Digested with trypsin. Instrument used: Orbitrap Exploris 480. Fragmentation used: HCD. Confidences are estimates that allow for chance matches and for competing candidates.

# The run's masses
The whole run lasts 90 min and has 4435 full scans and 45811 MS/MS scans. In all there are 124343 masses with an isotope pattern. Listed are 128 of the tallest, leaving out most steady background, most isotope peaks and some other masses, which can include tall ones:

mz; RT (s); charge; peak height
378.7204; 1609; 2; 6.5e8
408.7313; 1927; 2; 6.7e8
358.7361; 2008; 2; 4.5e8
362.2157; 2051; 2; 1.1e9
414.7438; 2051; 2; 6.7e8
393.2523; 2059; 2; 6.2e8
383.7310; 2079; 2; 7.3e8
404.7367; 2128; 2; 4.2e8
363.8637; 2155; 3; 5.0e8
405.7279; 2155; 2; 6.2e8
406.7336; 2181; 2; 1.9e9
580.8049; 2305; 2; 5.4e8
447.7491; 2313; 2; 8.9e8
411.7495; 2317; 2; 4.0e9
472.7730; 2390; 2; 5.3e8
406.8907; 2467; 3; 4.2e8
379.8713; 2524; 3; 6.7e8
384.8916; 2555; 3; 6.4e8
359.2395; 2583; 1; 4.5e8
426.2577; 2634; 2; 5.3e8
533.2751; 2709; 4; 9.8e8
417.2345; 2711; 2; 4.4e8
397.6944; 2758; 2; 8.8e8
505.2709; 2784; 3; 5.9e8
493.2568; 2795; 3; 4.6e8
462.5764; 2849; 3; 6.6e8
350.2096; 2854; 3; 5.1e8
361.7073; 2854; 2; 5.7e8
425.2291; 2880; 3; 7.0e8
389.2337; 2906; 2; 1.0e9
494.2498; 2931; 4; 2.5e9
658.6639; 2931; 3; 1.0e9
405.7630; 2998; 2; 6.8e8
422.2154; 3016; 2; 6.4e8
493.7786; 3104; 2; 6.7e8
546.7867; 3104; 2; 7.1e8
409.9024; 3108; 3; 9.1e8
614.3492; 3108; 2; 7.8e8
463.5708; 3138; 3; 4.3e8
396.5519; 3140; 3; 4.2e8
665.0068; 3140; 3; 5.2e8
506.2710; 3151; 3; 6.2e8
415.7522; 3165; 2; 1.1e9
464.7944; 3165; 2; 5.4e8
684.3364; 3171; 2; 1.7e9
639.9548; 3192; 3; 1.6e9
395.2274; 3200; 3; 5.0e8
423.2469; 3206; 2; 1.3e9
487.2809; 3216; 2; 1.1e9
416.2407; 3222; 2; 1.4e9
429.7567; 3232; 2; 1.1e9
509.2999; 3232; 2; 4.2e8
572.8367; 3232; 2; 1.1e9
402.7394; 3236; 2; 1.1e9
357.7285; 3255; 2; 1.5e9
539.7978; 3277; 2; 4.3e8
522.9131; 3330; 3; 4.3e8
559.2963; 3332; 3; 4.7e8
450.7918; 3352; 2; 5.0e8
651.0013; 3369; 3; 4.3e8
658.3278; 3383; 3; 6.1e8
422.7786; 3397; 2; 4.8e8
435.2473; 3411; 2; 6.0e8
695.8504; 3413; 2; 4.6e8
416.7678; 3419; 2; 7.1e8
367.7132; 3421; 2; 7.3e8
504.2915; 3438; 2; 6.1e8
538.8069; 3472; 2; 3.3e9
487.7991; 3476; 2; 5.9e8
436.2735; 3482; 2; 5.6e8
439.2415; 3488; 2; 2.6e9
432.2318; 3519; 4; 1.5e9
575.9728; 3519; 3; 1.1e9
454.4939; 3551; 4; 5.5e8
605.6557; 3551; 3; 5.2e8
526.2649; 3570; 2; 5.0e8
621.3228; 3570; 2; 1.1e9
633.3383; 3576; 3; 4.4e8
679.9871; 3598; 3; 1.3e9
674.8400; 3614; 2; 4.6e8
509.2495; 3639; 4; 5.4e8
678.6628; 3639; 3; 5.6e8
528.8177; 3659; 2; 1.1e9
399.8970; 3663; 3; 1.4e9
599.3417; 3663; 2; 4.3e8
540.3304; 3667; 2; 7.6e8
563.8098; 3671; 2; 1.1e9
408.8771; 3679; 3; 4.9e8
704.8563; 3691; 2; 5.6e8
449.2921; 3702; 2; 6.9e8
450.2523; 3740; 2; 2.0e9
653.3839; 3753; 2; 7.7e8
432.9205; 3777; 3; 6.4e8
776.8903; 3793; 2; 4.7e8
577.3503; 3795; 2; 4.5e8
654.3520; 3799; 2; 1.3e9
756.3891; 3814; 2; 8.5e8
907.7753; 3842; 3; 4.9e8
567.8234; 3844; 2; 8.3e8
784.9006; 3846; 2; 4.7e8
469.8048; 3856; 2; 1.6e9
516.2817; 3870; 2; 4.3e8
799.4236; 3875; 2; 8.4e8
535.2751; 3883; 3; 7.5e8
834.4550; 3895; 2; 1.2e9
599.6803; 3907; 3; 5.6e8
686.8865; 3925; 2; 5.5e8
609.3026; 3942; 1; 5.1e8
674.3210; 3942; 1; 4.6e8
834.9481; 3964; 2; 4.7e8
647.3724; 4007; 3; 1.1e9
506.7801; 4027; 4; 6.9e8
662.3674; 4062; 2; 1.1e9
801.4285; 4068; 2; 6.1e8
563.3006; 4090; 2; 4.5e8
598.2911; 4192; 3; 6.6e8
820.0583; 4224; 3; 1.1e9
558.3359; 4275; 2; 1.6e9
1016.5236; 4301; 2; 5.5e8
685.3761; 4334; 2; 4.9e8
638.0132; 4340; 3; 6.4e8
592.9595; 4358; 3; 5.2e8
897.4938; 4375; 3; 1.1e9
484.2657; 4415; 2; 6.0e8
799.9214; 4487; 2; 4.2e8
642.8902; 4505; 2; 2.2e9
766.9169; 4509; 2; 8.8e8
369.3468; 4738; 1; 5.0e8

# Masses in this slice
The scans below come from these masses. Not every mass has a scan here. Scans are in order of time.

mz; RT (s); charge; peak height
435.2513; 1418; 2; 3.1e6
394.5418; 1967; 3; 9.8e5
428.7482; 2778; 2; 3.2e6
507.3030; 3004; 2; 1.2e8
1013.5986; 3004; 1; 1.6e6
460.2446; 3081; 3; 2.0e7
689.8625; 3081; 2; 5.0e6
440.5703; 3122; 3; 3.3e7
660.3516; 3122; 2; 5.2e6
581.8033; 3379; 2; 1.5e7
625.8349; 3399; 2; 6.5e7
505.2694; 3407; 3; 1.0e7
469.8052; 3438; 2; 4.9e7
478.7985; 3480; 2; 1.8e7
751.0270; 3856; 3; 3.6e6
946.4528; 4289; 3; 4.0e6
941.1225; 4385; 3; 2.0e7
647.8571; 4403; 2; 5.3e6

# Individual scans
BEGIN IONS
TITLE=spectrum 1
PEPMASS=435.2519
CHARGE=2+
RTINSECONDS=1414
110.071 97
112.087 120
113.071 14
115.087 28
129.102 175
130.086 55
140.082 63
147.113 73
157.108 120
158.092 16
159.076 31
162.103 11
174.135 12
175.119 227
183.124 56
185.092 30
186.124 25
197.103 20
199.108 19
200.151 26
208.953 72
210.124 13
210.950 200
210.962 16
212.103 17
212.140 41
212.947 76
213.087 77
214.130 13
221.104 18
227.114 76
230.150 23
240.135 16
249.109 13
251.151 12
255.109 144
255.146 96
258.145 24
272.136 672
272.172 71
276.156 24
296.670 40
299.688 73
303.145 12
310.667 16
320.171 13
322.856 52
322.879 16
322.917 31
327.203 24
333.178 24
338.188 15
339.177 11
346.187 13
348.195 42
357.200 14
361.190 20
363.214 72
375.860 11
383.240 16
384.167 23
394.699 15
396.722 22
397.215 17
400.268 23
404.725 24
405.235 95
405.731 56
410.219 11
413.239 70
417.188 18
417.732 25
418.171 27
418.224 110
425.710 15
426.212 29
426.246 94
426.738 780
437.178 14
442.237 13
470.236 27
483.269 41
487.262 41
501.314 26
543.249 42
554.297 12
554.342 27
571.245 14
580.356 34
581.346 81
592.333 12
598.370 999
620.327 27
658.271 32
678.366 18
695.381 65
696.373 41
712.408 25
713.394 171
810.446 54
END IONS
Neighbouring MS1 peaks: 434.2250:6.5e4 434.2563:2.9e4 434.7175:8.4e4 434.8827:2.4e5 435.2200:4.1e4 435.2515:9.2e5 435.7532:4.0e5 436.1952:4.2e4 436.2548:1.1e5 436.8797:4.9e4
Peaks accounted for: {"imm(R-NH3)": 112.09, "y1-H2O": 157.11, "y1-NH3": 158.09, "y1": 175.12, "int. DP-CO": 185.09, "int. PT": 199.11, "int. TK-H2O": 212.14, "int. DP": 213.09, "int. TK": 230.15, "b2-NH3": 255.11, "y2-NH3": 255.15, "b2": 272.14, "y2": 272.17, "y5(2+)": 299.69, "int. PTK": 327.20, "b6(2+)": 348.20, "y6(2+)": 357.20, "y3-NH3": 383.24, "y3": 400.27, "prec-H2O(2+)": 426.25, "prec-NH3(2+)": 426.74, "b4": 470.24, "y4": 501.31, "y5-H2O": 580.36, "y5-NH3": 581.35, "y5": 598.37, "b6": 695.38, "y6-NH3": 696.37, "y6": 713.39}
Leading candidate: RDPTKPR
How sure: almost certain

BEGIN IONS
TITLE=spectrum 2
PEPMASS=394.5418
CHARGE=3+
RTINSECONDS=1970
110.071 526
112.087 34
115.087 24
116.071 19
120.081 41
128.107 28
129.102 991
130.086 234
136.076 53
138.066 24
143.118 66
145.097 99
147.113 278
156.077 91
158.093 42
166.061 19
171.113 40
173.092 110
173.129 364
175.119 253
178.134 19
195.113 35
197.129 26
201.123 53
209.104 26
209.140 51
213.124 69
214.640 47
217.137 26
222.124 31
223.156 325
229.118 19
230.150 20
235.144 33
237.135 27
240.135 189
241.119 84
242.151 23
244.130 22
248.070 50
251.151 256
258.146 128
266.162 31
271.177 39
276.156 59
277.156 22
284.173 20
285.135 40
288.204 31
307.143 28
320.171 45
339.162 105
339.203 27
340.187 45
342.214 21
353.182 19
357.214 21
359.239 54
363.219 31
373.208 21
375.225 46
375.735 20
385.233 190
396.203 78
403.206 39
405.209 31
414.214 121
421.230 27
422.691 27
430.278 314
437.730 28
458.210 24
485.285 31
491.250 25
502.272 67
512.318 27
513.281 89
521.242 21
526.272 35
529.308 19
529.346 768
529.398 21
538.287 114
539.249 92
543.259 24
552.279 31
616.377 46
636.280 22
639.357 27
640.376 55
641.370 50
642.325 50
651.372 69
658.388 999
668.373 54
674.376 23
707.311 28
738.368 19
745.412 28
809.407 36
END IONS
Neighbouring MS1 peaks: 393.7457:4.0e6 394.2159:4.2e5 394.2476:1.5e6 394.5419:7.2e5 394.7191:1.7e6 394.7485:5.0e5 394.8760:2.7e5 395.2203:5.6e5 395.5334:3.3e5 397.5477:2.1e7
Peaks accounted for: nothing assigned
Leading candidate: no confident match

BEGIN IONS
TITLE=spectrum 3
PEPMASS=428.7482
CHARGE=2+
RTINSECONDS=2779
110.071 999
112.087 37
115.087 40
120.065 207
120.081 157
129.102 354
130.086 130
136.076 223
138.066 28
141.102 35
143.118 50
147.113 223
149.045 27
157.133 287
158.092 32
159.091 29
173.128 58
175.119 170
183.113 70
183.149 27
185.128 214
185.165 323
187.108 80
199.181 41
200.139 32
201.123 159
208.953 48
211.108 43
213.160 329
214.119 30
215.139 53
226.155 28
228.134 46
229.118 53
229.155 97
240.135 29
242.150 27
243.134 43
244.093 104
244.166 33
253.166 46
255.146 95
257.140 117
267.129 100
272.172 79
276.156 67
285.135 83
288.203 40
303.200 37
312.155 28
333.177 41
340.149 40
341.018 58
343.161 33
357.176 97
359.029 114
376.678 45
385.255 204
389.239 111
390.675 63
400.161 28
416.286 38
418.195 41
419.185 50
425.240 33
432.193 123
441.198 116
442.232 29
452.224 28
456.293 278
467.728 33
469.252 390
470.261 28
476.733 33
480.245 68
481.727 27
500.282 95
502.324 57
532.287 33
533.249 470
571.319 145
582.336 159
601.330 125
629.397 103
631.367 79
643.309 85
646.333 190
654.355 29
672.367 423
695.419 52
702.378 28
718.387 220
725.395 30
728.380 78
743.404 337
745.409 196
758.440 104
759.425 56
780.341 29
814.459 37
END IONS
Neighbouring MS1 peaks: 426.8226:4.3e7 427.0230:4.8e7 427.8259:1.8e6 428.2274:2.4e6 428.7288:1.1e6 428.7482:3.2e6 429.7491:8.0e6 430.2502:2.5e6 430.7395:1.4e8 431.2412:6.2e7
Peaks accounted for: {"imm(R-NH3)": 112.09, "a2": 157.13, "y1-NH3": 158.09, "y1": 175.12, "b2": 185.13, "y2-NH3": 255.15, "y2": 272.17, "y3": 385.26, "y4": 500.28, "y5": 601.33, "y6-H2O": 654.36, "y6": 672.37, "y7-H2O": 725.40, "y7": 743.40}
Leading candidate: IAATDIPR
How sure: almost certain

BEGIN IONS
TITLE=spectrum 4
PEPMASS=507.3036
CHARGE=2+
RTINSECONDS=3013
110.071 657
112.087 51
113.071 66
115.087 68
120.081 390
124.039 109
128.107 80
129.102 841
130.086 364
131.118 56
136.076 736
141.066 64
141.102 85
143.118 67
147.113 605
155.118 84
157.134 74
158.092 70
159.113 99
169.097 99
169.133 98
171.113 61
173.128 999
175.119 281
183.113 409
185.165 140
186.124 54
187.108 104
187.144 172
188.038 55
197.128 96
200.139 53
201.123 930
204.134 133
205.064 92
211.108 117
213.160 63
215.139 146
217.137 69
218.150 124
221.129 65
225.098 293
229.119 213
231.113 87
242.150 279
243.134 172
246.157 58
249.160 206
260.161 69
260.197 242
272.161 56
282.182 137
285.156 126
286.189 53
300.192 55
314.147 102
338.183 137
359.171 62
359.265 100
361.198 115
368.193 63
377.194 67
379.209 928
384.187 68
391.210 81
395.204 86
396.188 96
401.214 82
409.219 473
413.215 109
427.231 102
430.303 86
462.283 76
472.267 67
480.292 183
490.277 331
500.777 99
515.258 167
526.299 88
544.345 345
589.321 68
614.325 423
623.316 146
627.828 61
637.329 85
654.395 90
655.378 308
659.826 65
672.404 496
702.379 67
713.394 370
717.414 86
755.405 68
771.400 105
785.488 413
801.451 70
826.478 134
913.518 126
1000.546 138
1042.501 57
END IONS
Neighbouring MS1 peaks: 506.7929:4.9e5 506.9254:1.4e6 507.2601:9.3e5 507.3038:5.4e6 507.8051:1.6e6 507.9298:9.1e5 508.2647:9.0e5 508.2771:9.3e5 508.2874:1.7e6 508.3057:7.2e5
Peaks accounted for: {"y1-H2O": 129.10, "y1-NH3": 130.09, "y1": 147.11, "a2": 201.12, "b2-H2O": 211.11, "b2": 229.12, "y2": 260.20, "int. NAV": 285.16, "int. QNA": 314.15, "y3": 359.27, "int. QNAV": 413.22, "int. IQNA": 427.23, "y4": 430.30, "y5": 544.35, "b6-H2O": 637.33, "y6-NH3": 655.38, "y6": 672.40, "y7": 785.49}
Leading candidate: EVIQNAVLK
How sure: almost certain

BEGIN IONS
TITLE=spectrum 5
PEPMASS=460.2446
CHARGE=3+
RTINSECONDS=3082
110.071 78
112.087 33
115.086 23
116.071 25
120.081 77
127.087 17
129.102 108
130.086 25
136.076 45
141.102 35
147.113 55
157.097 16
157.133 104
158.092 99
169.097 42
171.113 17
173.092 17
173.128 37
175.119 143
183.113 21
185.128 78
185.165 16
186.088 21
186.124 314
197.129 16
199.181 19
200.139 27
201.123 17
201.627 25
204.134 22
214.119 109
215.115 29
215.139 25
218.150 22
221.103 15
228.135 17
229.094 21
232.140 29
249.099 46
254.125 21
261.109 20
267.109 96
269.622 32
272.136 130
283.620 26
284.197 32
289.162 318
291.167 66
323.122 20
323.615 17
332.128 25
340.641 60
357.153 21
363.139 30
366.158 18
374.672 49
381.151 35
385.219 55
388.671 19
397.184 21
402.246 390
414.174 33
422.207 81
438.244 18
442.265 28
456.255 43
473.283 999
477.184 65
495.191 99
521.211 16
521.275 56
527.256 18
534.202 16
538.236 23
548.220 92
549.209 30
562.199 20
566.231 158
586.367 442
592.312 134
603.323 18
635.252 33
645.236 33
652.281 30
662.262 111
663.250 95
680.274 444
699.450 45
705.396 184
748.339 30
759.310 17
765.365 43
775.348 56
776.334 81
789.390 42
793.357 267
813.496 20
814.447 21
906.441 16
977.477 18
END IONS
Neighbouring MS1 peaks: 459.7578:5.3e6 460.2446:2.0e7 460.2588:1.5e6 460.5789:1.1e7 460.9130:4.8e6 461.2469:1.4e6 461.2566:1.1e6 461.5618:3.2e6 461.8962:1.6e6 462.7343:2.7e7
Peaks accounted for: {"imm(H)": 110.07, "imm(R-NH3)": 112.09, "int. LA-CO": 157.13, "y1-NH3": 158.09, "int. LG": 171.11, "y1": 175.12, "int. LA": 185.13, "int. NA": 186.09, "int. NI-CO": 200.14, "y4(2+)": 201.63, "y2-NH3": 215.12, "int. NI": 228.14, "int. NN": 229.09, "y2": 232.14, "b2-H2O": 249.10, "b2": 267.11, "y3-NH3": 272.14, "b5(2+)": 283.62, "y3": 289.16, "b6-NH3(2+)": 332.13, "b6(2+)": 340.64, "b3-H2O": 363.14, "b3": 381.15, "y4-NH3": 385.22, "b7-NH3(2+)": 388.67, "b7(2+)": 397.18, "y4": 402.25, "int. NNAN": 414.17, "y5-NH3": 456.26, "y5": 473.28, "b4-H2O": 477.18, "b4": 495.19, "a5": 538.24, "b5-H2O": 548.22, "b5-NH3": 549.21, "b5": 566.23, "y6": 586.37, "a6": 652.28, "b6-H2O": 662.26, "b6-NH3": 663.25, "b6": 680.27, "y7": 699.45, "a7": 765.37, "b7-H2O": 775.35, "b7-NH3": 776.33, "b7": 793.36, "y8": 813.50, "b8": 906.44, "b9": 977.48}
Leading candidate: EHNNANILALGGR
How sure: almost certain

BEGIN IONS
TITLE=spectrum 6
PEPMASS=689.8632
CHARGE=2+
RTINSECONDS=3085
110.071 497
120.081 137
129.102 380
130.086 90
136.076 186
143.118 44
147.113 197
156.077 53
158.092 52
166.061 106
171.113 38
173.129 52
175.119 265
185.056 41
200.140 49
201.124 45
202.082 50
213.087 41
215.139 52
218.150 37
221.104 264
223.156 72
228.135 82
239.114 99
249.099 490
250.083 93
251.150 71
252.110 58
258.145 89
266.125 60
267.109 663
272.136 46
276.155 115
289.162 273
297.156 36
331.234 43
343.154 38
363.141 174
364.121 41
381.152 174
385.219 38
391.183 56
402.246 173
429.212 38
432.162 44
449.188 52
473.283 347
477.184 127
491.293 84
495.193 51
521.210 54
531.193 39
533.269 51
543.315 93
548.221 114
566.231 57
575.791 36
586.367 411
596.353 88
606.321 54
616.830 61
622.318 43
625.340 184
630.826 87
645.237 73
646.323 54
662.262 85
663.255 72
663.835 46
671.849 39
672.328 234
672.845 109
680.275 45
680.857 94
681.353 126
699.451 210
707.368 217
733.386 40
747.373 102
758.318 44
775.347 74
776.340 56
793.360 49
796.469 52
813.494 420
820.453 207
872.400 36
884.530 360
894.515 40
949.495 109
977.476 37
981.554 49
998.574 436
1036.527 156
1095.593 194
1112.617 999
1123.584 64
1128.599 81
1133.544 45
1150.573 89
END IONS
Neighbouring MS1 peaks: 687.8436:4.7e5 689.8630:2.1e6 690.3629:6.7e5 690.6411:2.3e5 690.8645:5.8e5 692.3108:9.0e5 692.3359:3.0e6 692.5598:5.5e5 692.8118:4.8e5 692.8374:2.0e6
Same neutral mass as scan 5, at another charge and at about the same time. The peaks in common include scan 5's b9, y1, y3, y4, y5, y6, y7 and y8.
Peaks accounted for: {"imm(H)": 110.07, "int. LG-CO": 143.12, "y1-NH3": 158.09, "int. LG": 171.11, "y1": 175.12, "int. NI-CO": 200.14, "int. NI": 228.14, "a2": 239.11, "b2-H2O": 249.10, "int. HN": 252.11, "b2": 267.11, "y3-NH3": 272.14, "y3": 289.16, "b3-H2O": 363.14, "b3-NH3": 364.12, "b3": 381.15, "y4-NH3": 385.22, "y4": 402.25, "y5": 473.28, "b4-H2O": 477.18, "b4": 495.19, "b5-H2O": 548.22, "b5": 566.23, "y6": 586.37, "y12-NH3(2+)": 616.83, "y12(2+)": 625.34, "b6-H2O": 662.26, "b6-NH3": 663.26, "b6": 680.28, "prec-H2O(2+)": 680.86, "prec-NH3(2+)": 681.35, "y7": 699.45, "b7-H2O": 775.35, "b7-NH3": 776.34, "b7": 793.36, "y8-NH3": 796.47, "y8": 813.49, "y9": 884.53, "b9": 977.48, "y10-NH3": 981.55, "y10": 998.57, "y11-NH3": 1095.59, "y11": 1112.62}
Leading candidate: EHNNANILALGGR
How sure: almost certain

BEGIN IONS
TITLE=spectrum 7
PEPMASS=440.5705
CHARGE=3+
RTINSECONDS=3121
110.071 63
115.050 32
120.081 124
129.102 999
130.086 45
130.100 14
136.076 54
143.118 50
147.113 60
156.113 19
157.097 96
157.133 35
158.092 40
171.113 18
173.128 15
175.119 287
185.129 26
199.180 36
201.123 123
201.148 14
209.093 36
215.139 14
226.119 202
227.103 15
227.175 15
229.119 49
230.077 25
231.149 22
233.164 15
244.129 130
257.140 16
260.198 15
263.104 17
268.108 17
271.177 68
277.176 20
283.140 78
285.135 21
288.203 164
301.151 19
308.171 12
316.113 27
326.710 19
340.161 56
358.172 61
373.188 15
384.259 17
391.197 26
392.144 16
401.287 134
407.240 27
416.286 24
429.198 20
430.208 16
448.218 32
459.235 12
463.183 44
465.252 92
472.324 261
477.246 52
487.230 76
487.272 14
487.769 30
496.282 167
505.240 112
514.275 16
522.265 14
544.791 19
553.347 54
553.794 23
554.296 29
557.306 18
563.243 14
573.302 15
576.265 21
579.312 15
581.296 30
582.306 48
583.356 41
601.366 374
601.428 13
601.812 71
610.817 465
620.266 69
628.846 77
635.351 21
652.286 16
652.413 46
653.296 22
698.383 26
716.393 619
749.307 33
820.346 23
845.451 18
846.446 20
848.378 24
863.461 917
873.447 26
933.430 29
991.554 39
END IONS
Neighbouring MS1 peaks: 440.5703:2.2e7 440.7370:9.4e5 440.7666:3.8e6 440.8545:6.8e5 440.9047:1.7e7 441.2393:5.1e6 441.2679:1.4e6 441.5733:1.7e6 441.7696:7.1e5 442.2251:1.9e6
Peaks accounted for: {"int. GG": 115.05, "imm(F)": 120.08, "a2": 129.10, "b2": 157.10, "int. AI-CO": 157.13, "y1-NH3": 158.09, "y1": 175.12, "int. AI": 185.13, "int. II-CO": 199.18, "y3(2+)": 201.15, "int. II": 227.18, "int. GGD": 230.08, "int. DK": 244.13, "int. FD": 263.10, "y2-NH3": 271.18, "y2": 288.20, "int. GDK": 301.15, "int. DEA": 316.11, "int. GGDK": 358.17, "y3-NH3": 384.26, "int. DKF": 391.20, "int. FDE": 392.14, "y3": 401.29, "int. DEAI": 429.20, "int. GDKF": 448.22, "int. FDEA": 463.18, "y4": 472.32, "y8-H2O(2+)": 487.27, "y8-NH3(2+)": 487.77, "y8(2+)": 496.28, "y9-H2O(2+)": 544.79, "y9(2+)": 553.79, "y9(2+) isotope": 554.30, "y10(2+)": 582.31, "y5-H2O": 583.36, "y5": 601.37, "y11-H2O(2+)": 601.81, "y11(2+)": 610.82, "y6-H2O": 698.38, "y6": 716.39, "y7-H2O": 845.45, "b8": 848.38, "y7": 863.46, "y8": 991.55}
Leading candidate: VGGDKFDEAIIR
How sure: almost certain
Another precursor seems to contribute: DLVHGLVK, charge 2, m/z 440.77; its peaks: y1 147.11, b2 229.12, y4 416.29, b5 522.27, y5 553.35, b6 635.35, y6 652.41

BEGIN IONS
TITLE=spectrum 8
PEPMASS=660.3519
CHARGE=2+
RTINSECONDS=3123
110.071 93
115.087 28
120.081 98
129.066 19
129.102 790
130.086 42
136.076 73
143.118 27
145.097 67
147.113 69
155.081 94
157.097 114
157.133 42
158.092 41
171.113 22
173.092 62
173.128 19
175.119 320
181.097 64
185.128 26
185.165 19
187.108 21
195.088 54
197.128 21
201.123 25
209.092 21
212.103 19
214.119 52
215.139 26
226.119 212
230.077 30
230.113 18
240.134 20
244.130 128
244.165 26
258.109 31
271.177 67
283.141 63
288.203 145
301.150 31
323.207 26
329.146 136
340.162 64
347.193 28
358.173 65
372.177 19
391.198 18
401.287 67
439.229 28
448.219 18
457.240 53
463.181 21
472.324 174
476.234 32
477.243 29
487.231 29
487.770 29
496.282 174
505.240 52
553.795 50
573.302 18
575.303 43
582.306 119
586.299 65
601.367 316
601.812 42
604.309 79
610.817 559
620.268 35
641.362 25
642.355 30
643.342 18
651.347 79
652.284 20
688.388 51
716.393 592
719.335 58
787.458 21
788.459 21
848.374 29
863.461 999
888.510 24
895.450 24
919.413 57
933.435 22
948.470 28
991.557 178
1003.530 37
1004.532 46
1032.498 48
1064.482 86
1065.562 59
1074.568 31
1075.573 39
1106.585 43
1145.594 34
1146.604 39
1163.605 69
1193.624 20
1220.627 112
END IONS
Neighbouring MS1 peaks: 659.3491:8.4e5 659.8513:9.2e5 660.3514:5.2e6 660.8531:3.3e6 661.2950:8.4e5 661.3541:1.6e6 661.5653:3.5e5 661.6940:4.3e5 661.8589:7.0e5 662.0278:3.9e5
The same neutral mass as scan 7, at another charge and at about the same time. The peaks in common include scan 7's y5, y6, y7, y8, y8(2+), y9(2+), y10(2+) and y11(2+).
Peaks accounted for: {"imm(F)": 120.08, "a2": 129.10, "b2": 157.10, "int. AI-CO": 157.13, "y1-NH3": 158.09, "y1": 175.12, "int. AI": 185.13, "b3": 214.12, "int. GGD": 230.08, "int. DK": 244.13, "y2-NH3": 271.18, "y2": 288.20, "a4": 301.15, "b4": 329.15, "int. GGDK": 358.17, "int. DKF": 391.20, "y3": 401.29, "b5-H2O": 439.23, "int. GDKF": 448.22, "b5": 457.24, "int. FDEA": 463.18, "y4": 472.32, "y8-NH3(2+)": 487.77, "y8(2+)": 496.28, "y9(2+)": 553.80, "y10(2+)": 582.31, "b6-H2O": 586.30, "y5": 601.37, "y11-H2O(2+)": 601.81, "b6": 604.31, "y11(2+)": 610.82, "prec-H2O(2+)": 651.35, "y6": 716.39, "b7": 719.34, "b8": 848.37, "y7": 863.46, "b9": 919.41, "y8": 991.56, "b10": 1032.50, "y9": 1106.59, "y10": 1163.61, "y11": 1220.63}
Leading candidate: VGGDKFDEAIIR
How sure: almost certain

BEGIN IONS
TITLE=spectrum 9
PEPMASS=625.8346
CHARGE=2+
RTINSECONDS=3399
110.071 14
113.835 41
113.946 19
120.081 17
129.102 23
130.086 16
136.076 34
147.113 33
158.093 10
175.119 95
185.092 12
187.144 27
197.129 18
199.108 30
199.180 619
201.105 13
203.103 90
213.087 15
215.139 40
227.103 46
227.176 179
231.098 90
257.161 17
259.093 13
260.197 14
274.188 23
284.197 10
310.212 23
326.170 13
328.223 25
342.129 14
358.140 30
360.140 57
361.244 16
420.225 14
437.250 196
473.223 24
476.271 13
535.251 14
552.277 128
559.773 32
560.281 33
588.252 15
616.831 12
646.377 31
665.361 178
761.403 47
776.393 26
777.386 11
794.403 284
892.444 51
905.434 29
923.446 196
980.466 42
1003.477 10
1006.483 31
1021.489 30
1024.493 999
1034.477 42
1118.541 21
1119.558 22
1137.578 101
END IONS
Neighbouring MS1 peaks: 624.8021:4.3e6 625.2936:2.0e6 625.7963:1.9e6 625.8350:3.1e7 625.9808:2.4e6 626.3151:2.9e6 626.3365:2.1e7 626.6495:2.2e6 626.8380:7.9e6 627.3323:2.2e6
Peaks accounted for: {"imm(Y)": 136.08, "y1-NH3": 158.09, "y1": 175.12, "int. IT-CO": 187.14, "int. IT-H2O": 197.13, "a2": 199.18, "int. TE-CO": 203.10, "int. TE-H2O": 213.09, "int. IT": 215.14, "b2": 227.18, "int. TE": 231.10, "y2-NH3": 257.16, "int. EE": 259.09, "y2": 274.19, "b3-H2O": 310.21, "b3": 328.22, "int. TEE-H2O": 342.13, "int. TEE": 360.14, "y3-NH3": 420.23, "y3": 437.25, "int. ITEE": 473.22, "y4-NH3": 535.25, "y4": 552.28, "y9-H2O(2+)": 560.28, "prec-H2O(2+)": 616.83, "y5": 665.36, "y6-H2O": 776.39, "y6": 794.40, "y7-H2O": 905.43, "y7": 923.45, "y8-H2O": 1006.48, "y8": 1024.49, "y9-H2O": 1119.56, "y9": 1137.58}
Leading candidate: IITEEIDYVR
How sure: almost certain
Another precursor seems to contribute: MPEMNGIDTLK, charge 2, m/z 624.80; its peaks: y1 147.11, y2 260.20, b3 358.14, y3 361.24, y4 476.27, y6 646.38

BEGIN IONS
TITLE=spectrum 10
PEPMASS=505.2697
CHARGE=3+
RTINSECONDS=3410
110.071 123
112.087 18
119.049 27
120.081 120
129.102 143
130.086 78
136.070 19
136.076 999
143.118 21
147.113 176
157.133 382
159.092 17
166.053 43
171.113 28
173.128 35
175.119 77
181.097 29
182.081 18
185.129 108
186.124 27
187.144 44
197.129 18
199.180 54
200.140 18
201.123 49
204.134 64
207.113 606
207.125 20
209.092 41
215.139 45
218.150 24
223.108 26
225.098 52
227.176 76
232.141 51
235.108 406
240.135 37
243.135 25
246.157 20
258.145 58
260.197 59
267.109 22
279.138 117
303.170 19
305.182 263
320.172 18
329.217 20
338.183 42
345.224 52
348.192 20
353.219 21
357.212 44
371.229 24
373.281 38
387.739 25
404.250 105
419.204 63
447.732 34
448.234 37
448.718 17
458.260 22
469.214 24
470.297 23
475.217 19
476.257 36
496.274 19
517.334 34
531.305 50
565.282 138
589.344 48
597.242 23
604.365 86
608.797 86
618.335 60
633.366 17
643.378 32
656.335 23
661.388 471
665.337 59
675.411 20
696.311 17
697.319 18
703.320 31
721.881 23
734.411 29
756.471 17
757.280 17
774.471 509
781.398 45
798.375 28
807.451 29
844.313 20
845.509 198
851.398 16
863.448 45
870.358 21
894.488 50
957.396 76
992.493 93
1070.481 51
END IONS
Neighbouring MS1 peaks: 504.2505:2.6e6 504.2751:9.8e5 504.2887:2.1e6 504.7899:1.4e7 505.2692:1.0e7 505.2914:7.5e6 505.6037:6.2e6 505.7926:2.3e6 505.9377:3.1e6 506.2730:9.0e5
Peaks accounted for: {"imm(H)": 110.07, "y1-H2O": 129.10, "y1-NH3": 130.09, "y1": 147.11, "a2": 157.13, "b2": 185.13, "y3(2+)": 187.14, "y2": 260.20, "y3": 373.28, "y9(2+)": 565.28, "y10(2+)": 608.80, "y5": 633.37, "y11-H2O(2+)": 656.34, "y11(2+)": 665.34, "y12(2+)": 721.88, "y6": 734.41, "y7": 863.45, "y8": 992.49}
Leading candidate: ALLSHEETMELIK
How sure: almost certain

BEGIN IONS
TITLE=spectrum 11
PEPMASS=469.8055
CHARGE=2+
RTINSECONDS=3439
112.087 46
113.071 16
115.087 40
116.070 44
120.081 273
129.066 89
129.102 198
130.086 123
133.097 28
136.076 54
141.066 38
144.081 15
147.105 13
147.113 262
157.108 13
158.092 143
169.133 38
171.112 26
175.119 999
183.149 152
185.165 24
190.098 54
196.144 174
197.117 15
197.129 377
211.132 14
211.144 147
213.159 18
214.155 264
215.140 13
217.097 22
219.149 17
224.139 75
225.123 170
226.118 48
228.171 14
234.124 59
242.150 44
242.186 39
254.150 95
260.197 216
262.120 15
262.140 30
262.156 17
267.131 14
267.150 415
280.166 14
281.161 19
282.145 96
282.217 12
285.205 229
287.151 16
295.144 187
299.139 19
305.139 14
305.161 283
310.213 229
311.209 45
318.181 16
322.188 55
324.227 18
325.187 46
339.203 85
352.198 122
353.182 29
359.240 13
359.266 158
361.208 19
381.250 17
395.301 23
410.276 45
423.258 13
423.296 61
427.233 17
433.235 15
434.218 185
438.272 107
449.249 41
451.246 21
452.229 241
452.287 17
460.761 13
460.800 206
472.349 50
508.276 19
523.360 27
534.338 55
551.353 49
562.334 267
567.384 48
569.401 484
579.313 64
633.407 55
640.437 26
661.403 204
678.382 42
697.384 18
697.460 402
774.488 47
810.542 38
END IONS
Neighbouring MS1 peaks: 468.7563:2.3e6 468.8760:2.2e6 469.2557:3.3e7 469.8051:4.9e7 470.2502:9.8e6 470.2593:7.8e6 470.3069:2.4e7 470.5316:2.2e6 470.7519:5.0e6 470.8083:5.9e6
Peaks accounted for: {"y1-H2O": 129.10, "y1-NH3": 130.09, "y1": 147.11, "a2": 214.16, "b2-H2O": 224.14, "b2-NH3": 225.12, "int. GAP": 226.12, "b2": 242.15, "y2-H2O": 242.19, "y2": 260.20, "b3-H2O": 281.16, "b3-NH3": 282.15, "y5(2+)": 285.21, "int. PIV": 310.21, "int. LGAP": 339.20, "b4-H2O": 352.20, "b4-NH3": 353.18, "y3": 359.27, "int. APIV": 381.25, "int. PIVL": 423.30, "b5-H2O": 449.25, "prec-H2O(2+)": 460.80, "y4": 472.35, "b6-H2O": 562.33, "y5": 569.40, "y6": 640.44, "b7-H2O": 661.40, "y7": 697.46, "b8-H2O": 774.49, "y8": 810.54}
Leading candidate: QLGAPIVLK
How sure: almost certain

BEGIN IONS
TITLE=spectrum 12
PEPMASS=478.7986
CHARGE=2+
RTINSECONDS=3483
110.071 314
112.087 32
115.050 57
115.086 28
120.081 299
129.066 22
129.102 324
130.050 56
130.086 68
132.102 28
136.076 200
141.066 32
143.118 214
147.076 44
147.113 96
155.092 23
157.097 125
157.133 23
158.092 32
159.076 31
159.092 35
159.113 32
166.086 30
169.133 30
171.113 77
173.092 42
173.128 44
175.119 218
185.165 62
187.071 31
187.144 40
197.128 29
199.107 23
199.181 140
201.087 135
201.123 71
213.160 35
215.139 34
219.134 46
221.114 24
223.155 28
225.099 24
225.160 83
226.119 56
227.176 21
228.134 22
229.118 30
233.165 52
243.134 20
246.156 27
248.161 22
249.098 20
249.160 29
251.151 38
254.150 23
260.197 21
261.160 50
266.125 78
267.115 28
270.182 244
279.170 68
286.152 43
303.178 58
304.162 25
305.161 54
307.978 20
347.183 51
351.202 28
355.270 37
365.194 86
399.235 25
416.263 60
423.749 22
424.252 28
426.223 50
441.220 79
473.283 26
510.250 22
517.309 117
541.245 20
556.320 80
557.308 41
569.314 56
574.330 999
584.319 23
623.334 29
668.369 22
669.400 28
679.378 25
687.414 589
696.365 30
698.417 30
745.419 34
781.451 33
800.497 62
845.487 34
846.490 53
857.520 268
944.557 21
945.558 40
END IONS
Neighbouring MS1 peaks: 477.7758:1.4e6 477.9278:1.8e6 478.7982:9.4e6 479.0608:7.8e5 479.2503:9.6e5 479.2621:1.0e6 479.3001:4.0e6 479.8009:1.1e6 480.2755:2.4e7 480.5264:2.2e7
Peaks accounted for: {"imm(R-NH3)": 112.09, "int. GA": 129.07, "a2": 129.10, "int. GT-H2O": 141.07, "int. GL-CO": 143.12, "b2": 157.10, "y1-NH3": 158.09, "int. GT": 159.08, "int. GL": 171.11, "y1": 175.12, "int. TL-CO": 187.14, "int. TL-H2O": 197.13, "int. LI-CO": 199.18, "int. TL": 215.14, "int. LI": 227.18, "y2": 246.16, "b3": 270.18, "y3-NH3": 286.15, "y3": 303.18, "y4-NH3": 399.24, "y4": 416.26, "y5": 517.31, "y6-H2O": 556.32, "y6-NH3": 557.31, "y6": 574.33, "y7-H2O": 669.40, "y7": 687.41, "y8": 800.50, "y9": 857.52}
Leading candidate: VGLIGTLGAR
How sure: almost certain

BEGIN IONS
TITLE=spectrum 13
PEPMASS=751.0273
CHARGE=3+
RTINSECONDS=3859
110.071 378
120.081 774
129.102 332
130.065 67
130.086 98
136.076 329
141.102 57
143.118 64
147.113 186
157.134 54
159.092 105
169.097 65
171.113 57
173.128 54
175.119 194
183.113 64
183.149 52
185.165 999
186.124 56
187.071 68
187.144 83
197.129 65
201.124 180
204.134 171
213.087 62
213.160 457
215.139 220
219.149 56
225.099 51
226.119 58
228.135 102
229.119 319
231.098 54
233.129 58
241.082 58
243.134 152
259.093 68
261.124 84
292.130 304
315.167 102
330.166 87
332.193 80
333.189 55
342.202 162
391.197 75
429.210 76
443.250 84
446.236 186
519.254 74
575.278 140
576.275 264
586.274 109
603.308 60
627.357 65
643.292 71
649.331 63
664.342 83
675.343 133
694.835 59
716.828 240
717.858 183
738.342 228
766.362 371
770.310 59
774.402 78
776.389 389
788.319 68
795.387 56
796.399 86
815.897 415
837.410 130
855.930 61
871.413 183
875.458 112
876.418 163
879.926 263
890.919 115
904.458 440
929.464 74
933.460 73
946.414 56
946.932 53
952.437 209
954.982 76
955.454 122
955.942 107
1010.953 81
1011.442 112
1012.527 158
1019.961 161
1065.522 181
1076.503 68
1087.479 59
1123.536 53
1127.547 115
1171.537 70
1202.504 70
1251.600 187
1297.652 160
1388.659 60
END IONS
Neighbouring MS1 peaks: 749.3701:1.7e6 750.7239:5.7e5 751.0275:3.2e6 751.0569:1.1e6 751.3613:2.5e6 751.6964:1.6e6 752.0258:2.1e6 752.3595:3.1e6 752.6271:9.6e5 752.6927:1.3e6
Peaks accounted for: {"imm(H)": 110.07, "imm(F)": 120.08, "y1-H2O": 129.10, "y1-NH3": 130.09, "imm(Y)": 136.08, "y1": 147.11, "imm(W)": 159.09, "a2": 185.17, "y2-H2O": 186.12, "int. EG": 187.07, "int. ID-CO": 201.12, "y2": 204.13, "b2": 213.16, "int. LE-CO": 215.14, "int. SH": 225.10, "int. ID": 229.12, "int. EE-CO": 231.10, "int. EE-H2O": 241.08, "int. LE": 243.13, "int. EE": 259.09, "y3-NH3": 315.17, "y3": 332.19, "b3": 342.20, "y4-NH3": 429.21, "y4": 446.24, "y5": 575.28, "y11(2+)": 694.84, "y6": 738.34, "b7": 776.39, "y7": 837.41, "y15(2+)": 890.92, "y16-NH3(2+)": 946.93, "y8": 952.44, "y17-H2O(2+)": 1010.95, "y17-NH3(2+)": 1011.44, "y17(2+)": 1019.96, "y9": 1065.52, "y18(2+)": 1076.50, "y10": 1251.60, "y11": 1388.66}
Leading candidate: VLEEGFTSHWIDVYENQGK
How sure: almost certain

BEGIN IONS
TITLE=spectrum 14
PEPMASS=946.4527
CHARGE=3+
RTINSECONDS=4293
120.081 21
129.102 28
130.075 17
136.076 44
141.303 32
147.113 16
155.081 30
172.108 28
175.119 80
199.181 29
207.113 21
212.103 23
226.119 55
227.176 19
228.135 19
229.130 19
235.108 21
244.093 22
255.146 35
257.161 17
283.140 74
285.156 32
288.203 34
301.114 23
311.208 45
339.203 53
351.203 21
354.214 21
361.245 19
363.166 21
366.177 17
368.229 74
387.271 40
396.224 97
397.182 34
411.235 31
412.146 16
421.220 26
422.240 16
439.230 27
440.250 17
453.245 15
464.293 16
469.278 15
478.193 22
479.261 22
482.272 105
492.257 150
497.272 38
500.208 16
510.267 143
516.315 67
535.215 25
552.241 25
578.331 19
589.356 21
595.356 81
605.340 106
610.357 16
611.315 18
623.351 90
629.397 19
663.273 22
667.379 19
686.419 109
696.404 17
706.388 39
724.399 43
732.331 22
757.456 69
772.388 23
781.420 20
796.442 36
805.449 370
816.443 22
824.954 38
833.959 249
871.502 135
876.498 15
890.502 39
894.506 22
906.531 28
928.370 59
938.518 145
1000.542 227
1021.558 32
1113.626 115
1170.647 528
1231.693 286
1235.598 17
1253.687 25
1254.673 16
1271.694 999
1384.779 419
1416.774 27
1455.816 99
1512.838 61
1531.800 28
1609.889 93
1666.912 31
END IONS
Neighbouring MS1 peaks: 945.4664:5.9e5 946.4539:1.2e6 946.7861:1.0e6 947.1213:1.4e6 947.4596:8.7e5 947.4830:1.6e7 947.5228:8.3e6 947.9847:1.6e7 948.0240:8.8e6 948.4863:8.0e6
Peaks accounted for: {"imm(F)": 120.08, "imm(Y)": 136.08, "y1": 175.12, "a2": 199.18, "b2": 227.18, "y2": 288.20}
Leading candidate: LLAM[+15.9949]EADWSVDHGPYSEFGDLVTLR
How sure: about even

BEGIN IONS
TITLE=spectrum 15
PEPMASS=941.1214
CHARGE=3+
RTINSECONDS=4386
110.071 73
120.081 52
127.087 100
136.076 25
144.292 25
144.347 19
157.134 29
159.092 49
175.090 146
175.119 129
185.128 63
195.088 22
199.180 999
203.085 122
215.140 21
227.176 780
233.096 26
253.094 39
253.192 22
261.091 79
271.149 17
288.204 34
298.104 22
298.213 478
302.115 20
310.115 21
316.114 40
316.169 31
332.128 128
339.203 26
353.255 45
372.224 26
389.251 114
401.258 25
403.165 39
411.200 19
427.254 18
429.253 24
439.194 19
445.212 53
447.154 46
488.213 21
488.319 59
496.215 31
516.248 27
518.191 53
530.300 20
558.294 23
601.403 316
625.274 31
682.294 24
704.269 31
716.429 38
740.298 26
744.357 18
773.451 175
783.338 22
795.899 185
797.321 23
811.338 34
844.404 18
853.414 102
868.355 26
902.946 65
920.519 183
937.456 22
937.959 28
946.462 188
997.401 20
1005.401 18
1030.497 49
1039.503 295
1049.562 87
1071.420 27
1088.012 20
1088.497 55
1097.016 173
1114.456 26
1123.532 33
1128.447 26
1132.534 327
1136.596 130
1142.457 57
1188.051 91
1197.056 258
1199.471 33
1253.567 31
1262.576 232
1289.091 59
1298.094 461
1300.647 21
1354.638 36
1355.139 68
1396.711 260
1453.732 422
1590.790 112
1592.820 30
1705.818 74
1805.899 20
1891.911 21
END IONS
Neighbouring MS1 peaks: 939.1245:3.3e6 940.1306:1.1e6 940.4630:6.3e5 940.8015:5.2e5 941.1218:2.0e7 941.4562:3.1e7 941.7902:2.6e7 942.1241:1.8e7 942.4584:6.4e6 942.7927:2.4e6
Peaks accounted for: {"imm(H)": 110.07, "imm(F)": 120.08, "imm(Y)": 136.08, "int. LA-CO": 157.13, "imm(W)": 159.09, "int. AM-CO": 175.09, "y1": 175.12, "int. LA": 185.13, "int. HG": 195.09, "a2": 199.18, "int. AM": 203.09, "int. TL": 215.14, "b2": 227.18, "int. ME-CO": 233.10, "int. DH": 253.09, "int. ME": 261.09, "y2": 288.20, "int. EAD-H2O": 298.10, "b3": 298.21, "int. DW": 302.12, "int. DHG": 310.12, "int. EAD": 316.11, "int. LAM": 316.17, "int. AME": 332.13, "y3-NH3": 372.22, "y3": 389.25, "a4": 401.26, "int. AMEA": 403.17, "b4": 429.25, "int. SVDH": 439.19, "int. LAME": 445.21, "int. MEAD": 447.15, "int. DWSV": 488.21, "y4": 488.32, "a5": 530.30, "b5": 558.29, "y5": 601.40, "y6": 716.43, "b7": 744.36, "y7": 773.45, "y14(2+)": 795.90, "y15-H2O(2+)": 844.40, "y15(2+)": 853.41, "y16(2+)": 902.95, "y8": 920.52, "y17-H2O(2+)": 937.46, "y17-H2O(2+) isotope": 937.96, "y17(2+)": 946.46, "y18-H2O(2+)": 1030.50, "y18(2+)": 1039.50, "y9": 1049.56, "y19-H2O(2+)": 1088.01, "y19-NH3(2+)": 1088.50, "y19(2+)": 1097.02, "y20-H2O(2+)": 1123.53, "y20(2+)": 1132.53, "y10": 1136.60, "y21-H2O(2+)": 1188.05, "y21(2+)": 1197.06, "y22-H2O(2+)": 1253.57, "y22(2+)": 1262.58, "y23-H2O(2+)": 1289.09, "y23(2+)": 1298.09, "y24(2+)": 1354.64, "y24(2+) isotope": 1355.14, "y12": 1396.71, "y13": 1453.73, "y14": 1590.79, "y15": 1705.82, "y17": 1891.91}
Leading candidate: LLAMEADWSVDHGPYSEFGDLVTLR
How sure: almost certain

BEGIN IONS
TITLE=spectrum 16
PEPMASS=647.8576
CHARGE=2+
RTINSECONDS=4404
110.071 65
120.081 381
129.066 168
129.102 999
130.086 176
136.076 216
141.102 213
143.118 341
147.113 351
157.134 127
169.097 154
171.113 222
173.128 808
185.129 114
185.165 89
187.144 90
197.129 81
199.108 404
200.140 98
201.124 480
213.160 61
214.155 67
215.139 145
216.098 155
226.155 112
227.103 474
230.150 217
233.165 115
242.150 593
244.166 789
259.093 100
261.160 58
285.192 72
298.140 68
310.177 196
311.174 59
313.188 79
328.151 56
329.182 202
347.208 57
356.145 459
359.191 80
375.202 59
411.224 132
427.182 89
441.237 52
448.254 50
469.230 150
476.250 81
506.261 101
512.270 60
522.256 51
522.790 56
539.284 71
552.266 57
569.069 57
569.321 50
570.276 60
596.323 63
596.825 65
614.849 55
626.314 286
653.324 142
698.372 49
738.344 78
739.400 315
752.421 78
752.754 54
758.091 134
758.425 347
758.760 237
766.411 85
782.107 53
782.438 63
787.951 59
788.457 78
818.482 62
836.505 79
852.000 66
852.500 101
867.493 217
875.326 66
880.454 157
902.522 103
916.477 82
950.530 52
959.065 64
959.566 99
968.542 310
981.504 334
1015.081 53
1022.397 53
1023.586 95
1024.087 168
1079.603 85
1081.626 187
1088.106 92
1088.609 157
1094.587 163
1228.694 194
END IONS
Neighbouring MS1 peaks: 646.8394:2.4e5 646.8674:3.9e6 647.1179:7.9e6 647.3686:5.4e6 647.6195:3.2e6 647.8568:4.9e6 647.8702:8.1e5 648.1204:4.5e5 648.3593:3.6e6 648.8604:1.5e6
Peaks accounted for: {"imm(F)": 120.08, "y1-H2O": 129.10, "y1-NH3": 130.09, "y1": 147.11, "a2": 173.13, "b2": 201.12, "y2-H2O": 226.16, "y2": 244.17, "int. ITN-H2O": 311.17, "int. ITN": 329.18, "y3": 359.19, "int. NLF": 375.20, "int. TNLF": 476.25, "y4": 506.26, "b5-NH3": 512.27, "y9-NH3(2+)": 539.28, "y5": 653.32, "y6": 766.41, "y7": 880.45, "y8": 981.50, "y9": 1094.59}
Leading candidate: SLITNLFFDPK
How sure: almost certain

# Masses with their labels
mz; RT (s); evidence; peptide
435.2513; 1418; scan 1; RDPTKPR
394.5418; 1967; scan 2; unknown
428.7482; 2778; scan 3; IAATDIPR
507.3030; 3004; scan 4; EVIQNAVLK
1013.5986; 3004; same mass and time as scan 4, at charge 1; EVIQNAVLK
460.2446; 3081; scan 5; EHNNANILALGGR
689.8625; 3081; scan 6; EHNNANILALGGR
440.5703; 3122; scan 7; VGGDKFDEAIIR
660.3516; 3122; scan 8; VGGDKFDEAIIR
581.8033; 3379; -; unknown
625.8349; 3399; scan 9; IITEEIDYVR
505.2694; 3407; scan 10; ALLSHEETMELIK
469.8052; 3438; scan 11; QLGAPIVLK
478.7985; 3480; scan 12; VGLIGTLGAR
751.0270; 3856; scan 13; VLEEGFTSHWIDVYENQGK
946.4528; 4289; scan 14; LLAM[+15.9949]EADWSVDHGPYSEFGDLVTLR (uncertain)
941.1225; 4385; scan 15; LLAMEADWSVDHGPYSEFGDLVTLR
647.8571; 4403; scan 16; SLITNLFFDPK